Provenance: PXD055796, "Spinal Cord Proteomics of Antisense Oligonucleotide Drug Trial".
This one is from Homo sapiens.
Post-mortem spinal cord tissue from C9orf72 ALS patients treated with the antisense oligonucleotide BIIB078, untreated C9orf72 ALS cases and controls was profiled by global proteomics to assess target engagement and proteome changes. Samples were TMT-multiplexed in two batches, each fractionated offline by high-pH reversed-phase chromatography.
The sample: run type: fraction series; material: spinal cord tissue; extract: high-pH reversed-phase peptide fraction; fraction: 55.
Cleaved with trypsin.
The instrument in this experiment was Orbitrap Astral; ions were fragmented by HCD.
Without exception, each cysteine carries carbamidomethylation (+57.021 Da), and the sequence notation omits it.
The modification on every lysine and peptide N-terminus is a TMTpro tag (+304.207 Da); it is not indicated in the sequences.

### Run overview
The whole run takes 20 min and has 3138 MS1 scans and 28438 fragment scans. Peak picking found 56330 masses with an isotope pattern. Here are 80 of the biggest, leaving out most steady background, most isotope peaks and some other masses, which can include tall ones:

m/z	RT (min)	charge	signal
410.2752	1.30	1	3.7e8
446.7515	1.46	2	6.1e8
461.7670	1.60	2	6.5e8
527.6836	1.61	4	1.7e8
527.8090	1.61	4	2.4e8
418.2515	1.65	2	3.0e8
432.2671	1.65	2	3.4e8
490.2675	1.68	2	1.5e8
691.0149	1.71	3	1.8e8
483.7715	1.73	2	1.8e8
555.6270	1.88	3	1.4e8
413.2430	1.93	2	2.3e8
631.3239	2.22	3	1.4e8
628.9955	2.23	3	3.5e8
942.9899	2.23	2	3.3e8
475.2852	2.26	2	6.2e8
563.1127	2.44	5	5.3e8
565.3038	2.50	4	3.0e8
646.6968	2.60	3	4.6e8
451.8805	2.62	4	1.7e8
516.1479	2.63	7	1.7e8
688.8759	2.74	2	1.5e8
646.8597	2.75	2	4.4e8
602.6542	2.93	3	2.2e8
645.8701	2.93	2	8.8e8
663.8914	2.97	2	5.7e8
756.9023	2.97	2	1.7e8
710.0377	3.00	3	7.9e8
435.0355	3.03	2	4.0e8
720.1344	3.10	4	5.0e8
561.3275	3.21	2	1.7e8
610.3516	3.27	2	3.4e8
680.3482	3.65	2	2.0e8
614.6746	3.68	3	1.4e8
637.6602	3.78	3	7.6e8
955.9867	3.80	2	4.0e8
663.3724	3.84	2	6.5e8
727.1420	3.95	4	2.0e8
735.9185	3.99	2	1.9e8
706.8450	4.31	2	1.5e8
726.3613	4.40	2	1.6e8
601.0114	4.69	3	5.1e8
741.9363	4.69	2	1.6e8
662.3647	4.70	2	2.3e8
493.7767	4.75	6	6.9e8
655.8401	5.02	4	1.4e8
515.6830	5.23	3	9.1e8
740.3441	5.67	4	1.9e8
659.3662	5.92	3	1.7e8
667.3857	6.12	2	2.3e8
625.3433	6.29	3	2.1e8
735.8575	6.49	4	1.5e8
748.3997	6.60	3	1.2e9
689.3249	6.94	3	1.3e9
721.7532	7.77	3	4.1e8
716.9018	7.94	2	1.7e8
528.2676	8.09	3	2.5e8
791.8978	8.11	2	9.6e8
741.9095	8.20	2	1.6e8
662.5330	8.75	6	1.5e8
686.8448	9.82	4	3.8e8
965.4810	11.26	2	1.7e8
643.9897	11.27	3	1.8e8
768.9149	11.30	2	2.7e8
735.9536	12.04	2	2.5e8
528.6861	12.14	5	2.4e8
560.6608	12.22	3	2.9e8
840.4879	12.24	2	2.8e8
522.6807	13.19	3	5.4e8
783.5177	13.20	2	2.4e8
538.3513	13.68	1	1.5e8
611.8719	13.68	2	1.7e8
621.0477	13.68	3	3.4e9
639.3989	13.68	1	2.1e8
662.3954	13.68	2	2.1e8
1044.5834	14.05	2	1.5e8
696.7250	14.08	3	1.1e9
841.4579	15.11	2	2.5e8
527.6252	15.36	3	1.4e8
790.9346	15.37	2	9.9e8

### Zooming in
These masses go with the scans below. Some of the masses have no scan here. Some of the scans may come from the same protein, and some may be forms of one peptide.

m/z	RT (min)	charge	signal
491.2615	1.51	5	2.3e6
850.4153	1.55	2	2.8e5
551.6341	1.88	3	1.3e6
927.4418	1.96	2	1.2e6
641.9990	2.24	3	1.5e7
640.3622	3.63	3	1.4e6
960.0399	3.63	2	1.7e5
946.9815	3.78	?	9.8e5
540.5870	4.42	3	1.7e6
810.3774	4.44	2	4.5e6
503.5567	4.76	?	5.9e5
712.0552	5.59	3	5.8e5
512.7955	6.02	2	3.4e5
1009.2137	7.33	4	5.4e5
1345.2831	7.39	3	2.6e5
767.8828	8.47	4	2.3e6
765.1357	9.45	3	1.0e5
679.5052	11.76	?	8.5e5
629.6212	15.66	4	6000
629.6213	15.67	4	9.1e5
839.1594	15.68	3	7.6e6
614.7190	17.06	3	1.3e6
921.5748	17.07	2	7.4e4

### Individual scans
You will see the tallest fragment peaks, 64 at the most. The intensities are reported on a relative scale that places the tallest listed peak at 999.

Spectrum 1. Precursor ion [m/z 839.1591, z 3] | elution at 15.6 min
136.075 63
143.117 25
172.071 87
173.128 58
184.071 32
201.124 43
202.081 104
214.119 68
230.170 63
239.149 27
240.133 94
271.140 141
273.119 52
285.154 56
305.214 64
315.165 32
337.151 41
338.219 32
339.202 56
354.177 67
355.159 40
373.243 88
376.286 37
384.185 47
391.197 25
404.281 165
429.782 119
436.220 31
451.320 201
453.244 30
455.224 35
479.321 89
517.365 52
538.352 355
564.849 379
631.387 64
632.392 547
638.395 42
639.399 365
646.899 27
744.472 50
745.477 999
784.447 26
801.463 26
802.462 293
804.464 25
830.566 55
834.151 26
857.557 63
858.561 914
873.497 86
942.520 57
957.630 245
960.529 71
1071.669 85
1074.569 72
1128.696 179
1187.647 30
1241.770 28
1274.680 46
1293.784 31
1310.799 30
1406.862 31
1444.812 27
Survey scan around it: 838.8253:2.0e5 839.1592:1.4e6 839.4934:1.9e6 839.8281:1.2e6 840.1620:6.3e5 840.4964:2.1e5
Annotated peaks:
451.320 y1 +K
538.352 y2 +S
639.399 y3 +T
802.462 y4 +Y
873.497 y5 +A
960.529 y6 +S
1074.569 y7 +N
1187.647 y8 +I
1274.680 y9 +S
404.281 b1 +V
517.365 b2 +L
632.392 b3 +D
745.477 b4 +L
858.561 b5 +I
957.630 b6 +V
1071.669 b7 +N
1128.696 b8 +G
1241.770 b9 +I
784.447 y4-H2O
942.520 y6-H2O
1310.799 b10-H2O
376.286 a1
830.566 a5
172.071 internal NG
173.128 internal IS-CO
184.071 internal NS-H2O
201.124 internal IS
202.081 internal NS
214.119 internal VN
271.140 internal VNG
273.119 internal NSA
285.154 internal NGI
315.165 internal SIN
136.075 imm Y
305.214 whole tag
Leading candidate: VLDLIVNGISINSAYTSK, 99%
Protein: Plasma membrane calcium-transporting ATPase 4 (ATP2B4, P23634)

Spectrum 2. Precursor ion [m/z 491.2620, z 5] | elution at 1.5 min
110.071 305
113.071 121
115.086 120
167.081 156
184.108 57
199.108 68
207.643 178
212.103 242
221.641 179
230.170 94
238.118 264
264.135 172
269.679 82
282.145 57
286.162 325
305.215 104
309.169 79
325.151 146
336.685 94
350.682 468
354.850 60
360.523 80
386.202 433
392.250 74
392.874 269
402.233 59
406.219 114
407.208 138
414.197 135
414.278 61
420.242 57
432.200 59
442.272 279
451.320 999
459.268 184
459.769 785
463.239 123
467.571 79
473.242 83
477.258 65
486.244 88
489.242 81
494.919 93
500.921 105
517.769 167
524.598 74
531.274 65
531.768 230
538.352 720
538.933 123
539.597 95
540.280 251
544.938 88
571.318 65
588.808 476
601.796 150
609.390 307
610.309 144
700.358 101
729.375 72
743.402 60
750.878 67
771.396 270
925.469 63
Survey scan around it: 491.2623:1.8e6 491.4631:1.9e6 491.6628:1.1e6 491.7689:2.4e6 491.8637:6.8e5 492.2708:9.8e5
Annotated peaks:
451.320 y1 +K
538.352 y2 +S
269.679 y2++
609.390 y3 +A
442.272 b1 +H
221.641 b1++
571.318 b2 +E
286.162 b2++
700.358 b3 +E
350.682 b3++
771.396 b4 +A
386.202 b4++
925.469 b6 +PG
463.239 b6++
531.768 b7++ +H
354.850 b7+++
610.309 b8++ +R[+0.9840]
407.208 b8+++
473.242 b10+++ +PT
544.938 b12+++ +TN
402.233 y5-NH3++
601.796 b8-NH3++
750.878 b11-H2O++
414.278 a1
743.402 a4
184.108 internal NP-CO
199.108 internal PT
212.103 internal NP
414.197 internal PTTN
110.071 imm H
305.215 whole tag
Leading candidate: HEEAPGHR[+0.9840]PTTNPNASK, 80% or none of these, 20%
Protein: Cysteine and glycine-rich protein 1 (CSRP1, P21291), if the peptide is right

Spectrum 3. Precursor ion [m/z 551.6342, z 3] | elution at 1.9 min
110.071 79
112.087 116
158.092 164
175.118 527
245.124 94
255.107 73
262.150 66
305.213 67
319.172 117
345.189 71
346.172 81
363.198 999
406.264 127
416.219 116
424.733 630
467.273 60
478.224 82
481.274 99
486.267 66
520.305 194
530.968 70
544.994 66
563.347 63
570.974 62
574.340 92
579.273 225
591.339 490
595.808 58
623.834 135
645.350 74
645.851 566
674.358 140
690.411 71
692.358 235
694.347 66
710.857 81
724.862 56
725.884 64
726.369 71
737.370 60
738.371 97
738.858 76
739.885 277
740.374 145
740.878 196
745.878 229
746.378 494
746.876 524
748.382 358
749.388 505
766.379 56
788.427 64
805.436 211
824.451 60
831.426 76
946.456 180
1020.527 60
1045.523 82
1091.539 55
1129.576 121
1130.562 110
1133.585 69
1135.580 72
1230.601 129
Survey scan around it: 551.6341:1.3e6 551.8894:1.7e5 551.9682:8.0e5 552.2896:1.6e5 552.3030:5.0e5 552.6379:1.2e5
Annotated peaks:
175.118 y1 +R
262.150 y2 +S
363.198 y3 +T
478.224 y4 +D
579.273 y5 +T
692.358 y6 +L
424.733 y7++ +R
1133.585 y10 +AVD
595.808 y11++ +G
406.264 b1 +T
520.305 b3 +GG
591.339 b4 +A
690.411 b5 +V
805.436 b6 +D
481.274 b7++ +R
645.851 b10++ +LTD
739.885 b12++ +TS
158.092 y1-NH3
245.124 y2-NH3
345.189 y3-H2O
346.172 y3-NH3
831.426 y7-NH3
416.219 y7-NH3++
946.456 y8-NH3
1045.523 y9-NH3
1230.601 y12-NH3
563.347 a4
486.267 internal DRLT
112.087 imm R-NH3
305.213 whole tag
Leading candidate: TGGAVDRLTDTSR, 99%
Protein: Tubulin polymerization-promoting protein family member 3 (TPPP3, Q9BW30)

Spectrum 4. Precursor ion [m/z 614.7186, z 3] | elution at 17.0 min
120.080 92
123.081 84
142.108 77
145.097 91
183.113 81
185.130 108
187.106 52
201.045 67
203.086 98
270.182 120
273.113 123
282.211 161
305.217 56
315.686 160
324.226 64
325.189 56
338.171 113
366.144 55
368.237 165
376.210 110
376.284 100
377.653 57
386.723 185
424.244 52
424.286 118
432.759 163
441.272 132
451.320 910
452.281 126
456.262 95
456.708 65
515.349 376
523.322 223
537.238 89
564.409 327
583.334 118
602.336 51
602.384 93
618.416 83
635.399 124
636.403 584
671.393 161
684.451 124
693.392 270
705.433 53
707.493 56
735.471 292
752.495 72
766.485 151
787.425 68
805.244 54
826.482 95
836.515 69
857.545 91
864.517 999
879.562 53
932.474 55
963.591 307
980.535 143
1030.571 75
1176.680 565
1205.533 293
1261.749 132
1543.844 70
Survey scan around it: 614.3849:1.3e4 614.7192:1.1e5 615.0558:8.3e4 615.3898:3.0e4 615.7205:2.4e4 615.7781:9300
Annotated peaks:
451.320 y1 +K
564.409 y2 +I
766.485 y4 +AM
879.562 y5 +I
452.281 b1 +F
523.322 b2 +A
636.403 b3 +L
735.471 b4 +V
864.517 b5 +E
963.591 b6 +V
424.286 a1
185.130 internal AL
203.086 internal AM
441.272 internal LVEV
120.080 imm F
305.217 whole tag
Leading candidate: FALVEVIAMIK, 99%
Protein: Cytoplasmic FMR1-interacting protein 1 (CYFIP1, Q7L576)

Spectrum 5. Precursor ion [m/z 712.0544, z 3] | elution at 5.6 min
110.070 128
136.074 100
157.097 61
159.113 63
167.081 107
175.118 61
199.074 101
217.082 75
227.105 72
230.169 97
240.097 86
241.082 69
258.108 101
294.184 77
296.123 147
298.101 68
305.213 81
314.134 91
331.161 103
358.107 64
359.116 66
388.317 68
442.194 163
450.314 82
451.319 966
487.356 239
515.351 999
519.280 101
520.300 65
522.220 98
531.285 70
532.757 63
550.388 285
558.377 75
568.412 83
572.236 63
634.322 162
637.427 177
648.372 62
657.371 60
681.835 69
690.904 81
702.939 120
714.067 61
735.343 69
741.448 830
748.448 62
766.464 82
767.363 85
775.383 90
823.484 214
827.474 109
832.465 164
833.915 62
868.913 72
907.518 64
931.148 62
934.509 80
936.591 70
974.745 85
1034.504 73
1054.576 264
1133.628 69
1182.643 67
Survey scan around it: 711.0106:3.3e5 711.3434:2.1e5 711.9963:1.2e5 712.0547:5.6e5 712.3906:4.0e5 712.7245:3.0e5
Annotated peaks:
451.319 y1 +K
550.388 y2 +V
637.427 y3 +S
766.464 y4 +E
823.484 y5 +G
515.351 b2 +PL
741.448 b4 +PE
1054.576 b7 +PSE
1182.643 b8 +Q
748.448 y4-H2O
934.509 y6-H2O
907.518 b6-H2O
487.356 a2
217.082 internal SE
227.105 internal PE
240.097 internal EQ-H2O
258.108 internal EQ
296.123 internal EPS-H2O
314.134 internal EPS
442.194 internal PSEQ
305.213 whole tag
Leading candidate: PLPEPSEQEGESVK, 99%
Protein: FLYWCH family member 2 (FLYWCH2, Q96CP2) (or a close relative)

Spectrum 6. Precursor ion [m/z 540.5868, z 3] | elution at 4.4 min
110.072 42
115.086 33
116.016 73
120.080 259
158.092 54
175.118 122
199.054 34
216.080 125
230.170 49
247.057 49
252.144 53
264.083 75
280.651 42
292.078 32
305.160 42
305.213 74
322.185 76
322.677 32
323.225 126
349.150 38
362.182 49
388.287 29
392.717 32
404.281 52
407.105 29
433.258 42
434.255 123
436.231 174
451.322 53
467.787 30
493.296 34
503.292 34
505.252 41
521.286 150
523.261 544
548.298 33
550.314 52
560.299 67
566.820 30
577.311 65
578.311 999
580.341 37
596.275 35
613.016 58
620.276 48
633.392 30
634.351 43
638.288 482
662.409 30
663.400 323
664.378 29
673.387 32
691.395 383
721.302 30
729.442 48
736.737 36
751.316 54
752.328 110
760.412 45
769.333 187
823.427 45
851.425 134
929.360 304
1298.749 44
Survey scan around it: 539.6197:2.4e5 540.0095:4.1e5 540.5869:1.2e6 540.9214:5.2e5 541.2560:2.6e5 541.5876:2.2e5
Annotated peaks:
175.118 y1 +R
322.185 y2 +F
436.231 y4 +GG
523.261 y5 +S
638.288 y6 +D
769.333 y7 +M
929.360 y8 +C
434.255 b1 +E
521.286 b2 +S
578.311 b3 +G
691.395 b4 +I
851.425 b5 +C
158.092 y1-NH3
305.160 y2-NH3
362.182 y3-NH3
505.252 y5-H2O
620.276 y6-H2O
751.316 y7-H2O
560.299 b3-H2O
673.387 b4-H2O
493.296 a2
550.314 a3
663.400 a4
823.427 a5
264.083 internal CM-CO
292.078 internal CM
349.150 internal SGGF
407.105 internal CMD
120.080 imm F
305.213 whole tag
Leading candidate: ESGICMDSGGFR, 99%
Protein: Secernin-2 (SCRN2, Q96FV2)

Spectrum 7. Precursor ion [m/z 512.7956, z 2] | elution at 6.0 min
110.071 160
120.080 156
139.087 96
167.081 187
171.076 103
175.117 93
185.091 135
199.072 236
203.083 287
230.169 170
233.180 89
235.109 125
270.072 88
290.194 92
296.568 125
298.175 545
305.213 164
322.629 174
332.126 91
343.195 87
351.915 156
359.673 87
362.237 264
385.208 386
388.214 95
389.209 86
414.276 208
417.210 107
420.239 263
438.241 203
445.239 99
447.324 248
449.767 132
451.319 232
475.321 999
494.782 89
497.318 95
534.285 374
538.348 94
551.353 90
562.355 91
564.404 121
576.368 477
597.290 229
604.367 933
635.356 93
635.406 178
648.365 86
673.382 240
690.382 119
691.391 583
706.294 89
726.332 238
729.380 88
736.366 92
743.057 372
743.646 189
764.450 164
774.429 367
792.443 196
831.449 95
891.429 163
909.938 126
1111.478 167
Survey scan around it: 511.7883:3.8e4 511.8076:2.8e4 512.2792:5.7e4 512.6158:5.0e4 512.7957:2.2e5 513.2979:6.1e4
Annotated peaks:
362.237 b1 +G
475.321 b2 +L
604.367 b3 +E
691.391 b4 +S
792.443 b5 +T
673.382 b4-H2O
774.429 b5-H2O
447.324 a2
576.368 a3
764.450 a5
305.213 whole tag
Leading candidate: GLESTTL, 85% or none of these, 15%
Protein: Cysteine and glycine-rich protein 1 (CSRP1, P21291)

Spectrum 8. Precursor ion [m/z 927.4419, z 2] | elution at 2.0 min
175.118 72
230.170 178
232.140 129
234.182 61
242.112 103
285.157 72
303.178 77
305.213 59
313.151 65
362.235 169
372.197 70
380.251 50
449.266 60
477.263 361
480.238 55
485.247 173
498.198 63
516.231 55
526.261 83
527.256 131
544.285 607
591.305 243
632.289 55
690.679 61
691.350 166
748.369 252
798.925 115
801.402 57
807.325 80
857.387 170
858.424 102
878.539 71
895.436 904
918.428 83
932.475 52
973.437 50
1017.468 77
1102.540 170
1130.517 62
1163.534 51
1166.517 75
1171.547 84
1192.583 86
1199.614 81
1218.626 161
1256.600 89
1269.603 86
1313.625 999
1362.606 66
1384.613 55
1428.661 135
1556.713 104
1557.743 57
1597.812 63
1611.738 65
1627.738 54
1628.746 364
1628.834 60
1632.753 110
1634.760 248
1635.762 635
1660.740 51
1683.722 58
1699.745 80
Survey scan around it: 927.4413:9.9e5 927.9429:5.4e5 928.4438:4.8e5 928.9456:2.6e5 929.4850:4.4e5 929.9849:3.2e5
Annotated peaks:
175.118 y1 +R
232.140 y2 +G
303.178 y3 +A
544.285 y6 +P[+15.9949]GA
691.350 y7 +F
748.369 y8 +G
1166.517 y12
632.289 y13++ +P
362.235 b1 +G
477.263 b2 +D
591.305 b4 +GG
801.402 b6 +PP[+15.9949]
858.424 b7 +G
1163.534 b10 +M[+15.9949]TG
527.256 y6-NH3
1256.600 y14-CH4SO
1313.625 y15-CH4SO
449.266 a2
895.436 prec-CH4SO++
918.428 prec-H2O++
242.112 internal P[+15.9949]GA
313.151 internal P[+15.9949]GAA
305.213 whole tag
Leading candidate: GDGGPP[+15.9949]GM[+15.9949]TGFP[+15.9949]GAAGR, 75% or none of these, 25%
Protein: Collagen alpha-2(I) chain (COL1A2, P08123), if the peptide is right

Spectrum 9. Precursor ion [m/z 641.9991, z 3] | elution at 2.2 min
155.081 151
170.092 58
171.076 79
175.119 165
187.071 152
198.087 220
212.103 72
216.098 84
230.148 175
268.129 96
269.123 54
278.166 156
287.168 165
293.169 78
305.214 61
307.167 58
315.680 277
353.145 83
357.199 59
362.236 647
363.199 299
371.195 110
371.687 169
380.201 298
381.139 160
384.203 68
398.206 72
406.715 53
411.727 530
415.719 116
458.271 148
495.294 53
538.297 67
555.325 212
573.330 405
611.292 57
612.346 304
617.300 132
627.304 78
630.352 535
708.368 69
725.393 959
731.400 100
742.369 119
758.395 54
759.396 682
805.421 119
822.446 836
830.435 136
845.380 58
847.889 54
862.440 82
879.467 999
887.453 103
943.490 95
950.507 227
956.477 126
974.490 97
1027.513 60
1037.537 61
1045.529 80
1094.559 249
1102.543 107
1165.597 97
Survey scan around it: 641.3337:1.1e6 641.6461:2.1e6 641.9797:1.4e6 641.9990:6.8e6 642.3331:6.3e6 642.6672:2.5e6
Annotated peaks:
175.119 y1 +R
458.271 y4 +P[+15.9949]GL
555.325 y5 +P
278.166 y5++
612.346 y6 +G
725.393 y7 +P[+15.9949]
363.199 y7++
822.446 y8 +P
411.727 y8++
879.467 y9 +G
950.507 y10 +A
1037.537 y11 +S
1094.559 y12 +G
1165.597 y13 +A
362.236 b1 +G
573.330 b3 +PN
630.352 b4 +G
759.396 b5 +E
830.435 b6 +A
887.453 b7 +G
974.490 b8 +S
1045.529 b9 +A
1102.543 b10 +G
538.297 y5-NH3
708.368 y7-NH3
805.421 y8-NH3
862.440 y9-NH3
742.369 b5-NH3
956.477 b8-H2O
1027.513 b9-H2O
731.400 a5
155.081 internal GP
171.076 internal P[+15.9949]G
187.071 internal GE
198.087 internal AGS-H2O
212.103 internal PN
216.098 internal AGS
268.129 internal GPP[+15.9949]
269.123 internal PNG
305.214 whole tag
Leading candidate: GPNGEAGSAGPP[+15.9949]GPP[+15.9949]GLR, 75% or none of these, 25%
Protein: Collagen alpha-2(I) chain (COL1A2, P08123), if the peptide is right

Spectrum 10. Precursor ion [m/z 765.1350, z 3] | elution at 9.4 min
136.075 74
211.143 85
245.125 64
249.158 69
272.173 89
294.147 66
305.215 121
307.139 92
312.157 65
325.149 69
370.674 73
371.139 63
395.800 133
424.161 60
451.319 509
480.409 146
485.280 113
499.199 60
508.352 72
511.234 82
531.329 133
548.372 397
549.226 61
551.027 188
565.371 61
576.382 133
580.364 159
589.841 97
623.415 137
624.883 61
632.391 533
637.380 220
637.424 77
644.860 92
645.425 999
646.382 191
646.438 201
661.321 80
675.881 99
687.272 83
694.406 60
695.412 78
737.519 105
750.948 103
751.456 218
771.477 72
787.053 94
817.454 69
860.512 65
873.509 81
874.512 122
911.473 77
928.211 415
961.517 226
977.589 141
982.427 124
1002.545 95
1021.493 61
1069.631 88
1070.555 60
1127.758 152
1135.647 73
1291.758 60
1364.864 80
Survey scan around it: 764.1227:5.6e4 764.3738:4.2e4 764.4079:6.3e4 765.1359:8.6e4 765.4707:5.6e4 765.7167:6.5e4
Annotated peaks:
451.319 y1 +K
548.372 y2 +P
645.425 y3 +P
737.519 b1 +K
589.841 b5++
1291.758 b6 +L
646.382 b6++
751.456 b8++ +PL
873.509 b10++ +FP
637.380 b6-H2O++
305.215 whole tag
Leading candidate: KPPCSLPLFPPK, 99%
Protein: CapZ-interacting protein (RCSD1, Q6JBY9)

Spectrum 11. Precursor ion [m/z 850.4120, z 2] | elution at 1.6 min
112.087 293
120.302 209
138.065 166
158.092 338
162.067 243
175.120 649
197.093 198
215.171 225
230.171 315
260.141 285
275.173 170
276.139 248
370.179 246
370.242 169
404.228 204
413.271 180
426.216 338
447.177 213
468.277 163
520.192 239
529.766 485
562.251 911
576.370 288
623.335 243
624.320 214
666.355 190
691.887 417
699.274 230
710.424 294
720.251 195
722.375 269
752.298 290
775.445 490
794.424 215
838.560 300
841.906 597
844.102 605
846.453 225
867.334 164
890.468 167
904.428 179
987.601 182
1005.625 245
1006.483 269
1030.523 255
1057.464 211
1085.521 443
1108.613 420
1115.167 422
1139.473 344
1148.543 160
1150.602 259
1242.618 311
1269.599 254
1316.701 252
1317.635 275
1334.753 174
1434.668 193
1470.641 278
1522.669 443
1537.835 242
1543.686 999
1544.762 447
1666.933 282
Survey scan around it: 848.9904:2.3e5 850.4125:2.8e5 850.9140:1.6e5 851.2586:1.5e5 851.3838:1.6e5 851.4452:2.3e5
Annotated peaks:
175.120 y1 +R
404.228 y3 +QT
846.453 y8
1006.483 y9 +C
1148.543 y11 +AA
158.092 y1-NH3
841.906 prec-NH3++
112.087 imm R-NH3
Leading candidate: CSAACGQTGVQTR, 90%
Protein: Cartilage intermediate layer protein 1 (CILP, O75339)

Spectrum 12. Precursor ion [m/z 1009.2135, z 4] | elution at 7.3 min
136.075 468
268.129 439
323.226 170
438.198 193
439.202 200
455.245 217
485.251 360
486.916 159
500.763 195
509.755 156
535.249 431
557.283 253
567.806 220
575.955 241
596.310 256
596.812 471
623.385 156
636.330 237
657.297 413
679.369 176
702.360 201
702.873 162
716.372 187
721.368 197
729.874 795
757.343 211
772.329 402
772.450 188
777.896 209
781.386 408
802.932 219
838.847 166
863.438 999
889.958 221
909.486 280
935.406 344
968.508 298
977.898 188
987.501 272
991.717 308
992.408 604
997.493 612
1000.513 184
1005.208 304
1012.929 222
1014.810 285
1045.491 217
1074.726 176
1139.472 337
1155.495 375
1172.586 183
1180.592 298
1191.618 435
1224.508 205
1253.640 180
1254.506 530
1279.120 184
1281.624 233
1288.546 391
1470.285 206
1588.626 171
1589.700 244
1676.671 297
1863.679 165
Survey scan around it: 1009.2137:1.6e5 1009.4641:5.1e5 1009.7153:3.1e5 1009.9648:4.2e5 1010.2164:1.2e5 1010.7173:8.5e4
Annotated peaks:
485.251 y3 +FYR
657.297 y5 +GD
772.329 y6 +D
935.406 y7 +Y
992.408 y8 +G
1139.472 y9 +F
1254.506 y10 +D
1588.626 y14
1288.546 y25++
909.486 b6
455.245 b6++
567.806 b9++ +GPA
1191.618 b10 +G
596.310 b10++
729.874 b13++ +PP[+15.9949]G
863.438 b16++ +PP[+15.9949]G
636.330 b11-NH3++
721.368 b13-NH3++
268.129 internal GPP[+15.9949]
438.198 internal P[+15.9949]GPP[+15.9949]G
535.249 internal PP[+15.9949]GPP[+15.9949]G
136.075 imm Y
Leading candidate: GPQGHQGPAGPP[+15.9949]GPP[+15.9949]GP[+15.9949]P[+15.9949]GPPGVSGGGYDFGYDGDFYR, 20% or GPQGHQGPAGP[+15.9949]PGPP[+15.9949]GPP[+15.9949]GPP[+15.9949]GVSGGGYDFGYDGDFYR, 15% or none of these, 65%
Too few site-determining ions to place the modification firmly.
Protein: Collagen alpha-2(I) chain (COL1A2, P08123), if the peptide is right

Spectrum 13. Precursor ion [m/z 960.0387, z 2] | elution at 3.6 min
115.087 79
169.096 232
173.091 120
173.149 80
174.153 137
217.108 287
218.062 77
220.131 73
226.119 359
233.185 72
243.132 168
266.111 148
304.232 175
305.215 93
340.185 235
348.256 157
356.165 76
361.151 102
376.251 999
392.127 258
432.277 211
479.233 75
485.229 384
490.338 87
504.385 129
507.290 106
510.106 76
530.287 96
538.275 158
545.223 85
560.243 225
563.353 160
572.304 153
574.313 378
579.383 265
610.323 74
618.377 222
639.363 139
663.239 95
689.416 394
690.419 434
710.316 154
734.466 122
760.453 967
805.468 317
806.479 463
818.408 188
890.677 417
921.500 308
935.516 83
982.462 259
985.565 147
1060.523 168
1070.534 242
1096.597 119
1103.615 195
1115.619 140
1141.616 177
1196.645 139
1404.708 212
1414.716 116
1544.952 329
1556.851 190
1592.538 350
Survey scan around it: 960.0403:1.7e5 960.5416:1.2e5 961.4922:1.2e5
Annotated peaks:
579.383 y2 +QK
805.468 y4 +PE
376.251 b1 +A
618.377 b3 +IE
689.416 b4 +A
760.453 b5 +A
985.565 b7 +PQ
690.419 y3-H2O
1141.616 y7-H2O
1096.597 b8-H2O
348.256 a1
305.215 whole tag
Leading candidate: AIEAAPQEPEQK, 99%
Protein: FLYWCH family member 2 (FLYWCH2, Q96CP2)

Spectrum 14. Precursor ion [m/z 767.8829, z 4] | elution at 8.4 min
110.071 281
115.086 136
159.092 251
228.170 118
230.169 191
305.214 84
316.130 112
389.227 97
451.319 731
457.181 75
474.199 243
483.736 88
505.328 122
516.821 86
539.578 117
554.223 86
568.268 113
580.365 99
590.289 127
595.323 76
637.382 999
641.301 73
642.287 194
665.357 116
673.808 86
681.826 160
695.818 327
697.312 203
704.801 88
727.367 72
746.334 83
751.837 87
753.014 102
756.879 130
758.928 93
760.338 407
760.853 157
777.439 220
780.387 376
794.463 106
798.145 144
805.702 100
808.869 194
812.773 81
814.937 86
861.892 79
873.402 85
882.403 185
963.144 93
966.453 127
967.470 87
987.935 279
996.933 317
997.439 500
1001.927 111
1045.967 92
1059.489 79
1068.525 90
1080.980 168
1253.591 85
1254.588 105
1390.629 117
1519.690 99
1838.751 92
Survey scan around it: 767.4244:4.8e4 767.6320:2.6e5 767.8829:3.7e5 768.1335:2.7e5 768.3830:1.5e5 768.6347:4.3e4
Annotated peaks:
451.319 y1 +K
580.365 y2 +E
637.382 y3 +G
505.328 b2 +TV
665.357 b3 +C
780.387 b4 +D
966.453 b5 +W
1253.591 b8 +ETG
1390.629 b9 +H
695.818 b9++
1519.690 b10 +E
760.338 b10++
808.869 b11++ +P
882.403 b12++ +F
997.439 b14++ +N[+0.9840]D
1045.967 b15++ +P
873.402 b12-H2O++
316.130 internal WE
474.199 internal WETG
110.071 imm H
159.092 imm W
305.214 whole tag
1254.588 b8 13C
Leading candidate: TVCDWETGHEPFN[+0.9840]DPALRGEK via the M+1 peak, 80% or TVCDWETGHEPFNDPALRGEK via the M+2 peak, 10%
A deamidated peptide is hard to tell from a heavier isotope of the unmodified one.
Protein: Cytoplasmic FMR1-interacting protein 1 (CYFIP1, Q7L576)

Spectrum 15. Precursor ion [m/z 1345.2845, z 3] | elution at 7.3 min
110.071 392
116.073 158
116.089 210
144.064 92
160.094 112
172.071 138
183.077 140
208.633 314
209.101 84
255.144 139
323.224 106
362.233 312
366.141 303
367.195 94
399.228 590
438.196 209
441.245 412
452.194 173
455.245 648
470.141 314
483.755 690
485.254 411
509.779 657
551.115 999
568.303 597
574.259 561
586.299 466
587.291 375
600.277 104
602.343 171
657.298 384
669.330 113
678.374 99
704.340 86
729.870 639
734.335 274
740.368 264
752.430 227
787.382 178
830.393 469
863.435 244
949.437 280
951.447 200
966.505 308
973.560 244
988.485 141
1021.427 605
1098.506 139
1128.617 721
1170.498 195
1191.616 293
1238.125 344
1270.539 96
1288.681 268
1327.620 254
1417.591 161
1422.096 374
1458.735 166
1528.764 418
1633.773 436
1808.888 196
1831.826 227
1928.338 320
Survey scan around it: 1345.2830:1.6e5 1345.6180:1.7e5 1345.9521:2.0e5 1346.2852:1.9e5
Annotated peaks:
485.254 y3 +FYR
600.277 y4 +D
657.298 y5 +G
1021.427 y19++
1422.096 y28++
362.233 b1 +G
455.245 b6++
966.505 b7 +G
483.755 b7++
1191.616 b10 +PAG
1288.681 b11 +P
1458.735 b13 +P[+15.9949]G
729.870 b13++
863.435 b16++ +PP[+15.9949]G
988.485 b19-NH3++
172.071 internal GGG
367.195 internal P[+15.9949]PGV
438.196 internal P[+15.9949]GPP[+15.9949]G
110.071 imm H
Leading candidate: GPQGHQGPAGPP[+15.9949]GPP[+15.9949]GP[+15.9949]PGP[+15.9949]PGVSGGGYDFGYDGDFYR, 10% or GPQGHQGPAGPP[+15.9949]GP[+15.9949]PGPP[+15.9949]GP[+15.9949]PGVSGGGYDFGYDGDFYR, 10% or GPQGHQGPAGPP[+15.9949]GP[+15.9949]PGP[+15.9949]PGPP[+15.9949]GVSGGGYDFGYDGDFYR, 10% or none of these, 70%
Too few site-determining ions to place the modification firmly.
Protein: Collagen alpha-2(I) chain (COL1A2, P08123), if the peptide is right

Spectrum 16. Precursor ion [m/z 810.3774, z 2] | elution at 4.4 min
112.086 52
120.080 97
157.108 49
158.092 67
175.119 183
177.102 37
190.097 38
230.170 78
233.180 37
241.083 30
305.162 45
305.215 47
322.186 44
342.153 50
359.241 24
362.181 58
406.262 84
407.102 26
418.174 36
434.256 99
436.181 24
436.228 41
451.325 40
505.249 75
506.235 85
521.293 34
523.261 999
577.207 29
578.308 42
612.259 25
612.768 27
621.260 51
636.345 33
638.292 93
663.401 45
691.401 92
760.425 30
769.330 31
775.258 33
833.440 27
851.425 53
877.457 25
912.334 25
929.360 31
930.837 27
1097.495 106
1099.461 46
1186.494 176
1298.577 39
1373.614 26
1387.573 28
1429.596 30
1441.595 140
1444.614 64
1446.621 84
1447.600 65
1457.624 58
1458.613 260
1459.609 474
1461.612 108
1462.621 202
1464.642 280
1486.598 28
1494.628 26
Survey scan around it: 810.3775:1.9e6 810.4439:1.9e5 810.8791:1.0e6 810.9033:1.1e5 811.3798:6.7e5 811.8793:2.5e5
Same neutral mass as scan 6, in a different charge state and at about the same time. The peaks in common include scan 6's b5, y1, y2, y4, y5, y6, y7 and y8.
Annotated peaks:
175.119 y1 +R
322.186 y2 +F
436.228 y4 +GG
523.261 y5 +S
638.292 y6 +D
769.330 y7 +M
929.360 y8 +C
1099.461 y10 +GI
1186.494 y11 +S
434.256 b1 +E
521.293 b2 +S
578.308 b3 +G
691.401 b4 +I
851.425 b5 +C
1097.495 b7 +MD
1298.577 b10 +SGG
157.108 y1-H2O
158.092 y1-NH3
305.162 y2-NH3
362.181 y3-NH3
505.249 y5-H2O
506.235 y5-NH3
621.260 y6-NH3
912.334 y8-NH3
406.262 a1
663.401 a4
407.102 internal CMD
418.174 internal SGIC
112.086 imm R-NH3
120.080 imm F
305.215 whole tag
Leading candidate: ESGICMDSGGFR, 99%
Protein: Secernin-2 (SCRN2, Q96FV2)

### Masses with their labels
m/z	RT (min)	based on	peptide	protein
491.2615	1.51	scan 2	HEEAPGHR[+0.9840]PTTNPNASK (uncertain)	CSRP1, if the peptide is right
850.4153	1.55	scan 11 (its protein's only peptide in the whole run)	CSAACGQTGVQTR	CILP (rests on one peptide)
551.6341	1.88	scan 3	TGGAVDRLTDTSR	TPPP3
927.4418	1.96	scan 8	GDGGPP[+15.9949]GM[+15.9949]TGFP[+15.9949]GAAGR (uncertain)	COL1A2, if the peptide is right
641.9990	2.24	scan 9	GPNGEAGSAGPP[+15.9949]GPP[+15.9949]GLR (uncertain)	COL1A2, if the peptide is right
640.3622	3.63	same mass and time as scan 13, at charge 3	AIEAAPQEPEQK	FLYWCH2
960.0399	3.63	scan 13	AIEAAPQEPEQK	FLYWCH2
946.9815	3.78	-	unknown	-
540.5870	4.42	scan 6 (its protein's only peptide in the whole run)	ESGICMDSGGFR	SCRN2 (rests on one peptide)
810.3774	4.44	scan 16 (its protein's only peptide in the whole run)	ESGICMDSGGFR	SCRN2 (rests on one peptide)
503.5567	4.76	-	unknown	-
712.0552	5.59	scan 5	PLPEPSEQEGESVK	FLYWCH2 (or a close relative)
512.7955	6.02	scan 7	GLESTTL	CSRP1
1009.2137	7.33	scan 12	GPQGHQGPAGPP[+15.9949]GPP[+15.9949]GP[+15.9949]P[+15.9949]GPPGVSGGGYDFGYDGDFYR (only a guess)	COL1A2, if the peptide is right
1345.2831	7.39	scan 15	GPQGHQGPAGPP[+15.9949]GPP[+15.9949]GP[+15.9949]PGP[+15.9949]PGVSGGGYDFGYDGDFYR (only a guess)	COL1A2, if the peptide is right
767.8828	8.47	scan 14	TVCDWETGHEPFN[+0.9840]DPALRGEK via the M+1 peak (uncertain)	CYFIP1
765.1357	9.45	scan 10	KPPCSLPLFPPK	RCSD1
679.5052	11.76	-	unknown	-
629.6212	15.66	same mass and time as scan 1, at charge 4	VLDLIVNGISINSAYTSK	ATP2B4
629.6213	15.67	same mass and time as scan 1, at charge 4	VLDLIVNGISINSAYTSK	ATP2B4
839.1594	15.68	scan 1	VLDLIVNGISINSAYTSK	ATP2B4
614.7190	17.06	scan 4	FALVEVIAMIK	CYFIP1
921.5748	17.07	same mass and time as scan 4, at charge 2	FALVEVIAMIK	CYFIP1

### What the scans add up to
- Scans 4 and 14: 2 peptides of Cytoplasmic FMR1-interacting protein 1 (CYFIP1, Q7L576). These scans cover residues 449-459 and 517-537 of its 1253 residues.
- Scans 5 and 13: 2 peptides of FLYWCH family member 2 (FLYWCH2, Q96CP2). These scans cover residues 2-15 and 90-101 of its 140 residues. 1 of the peptides could also come from a close relative.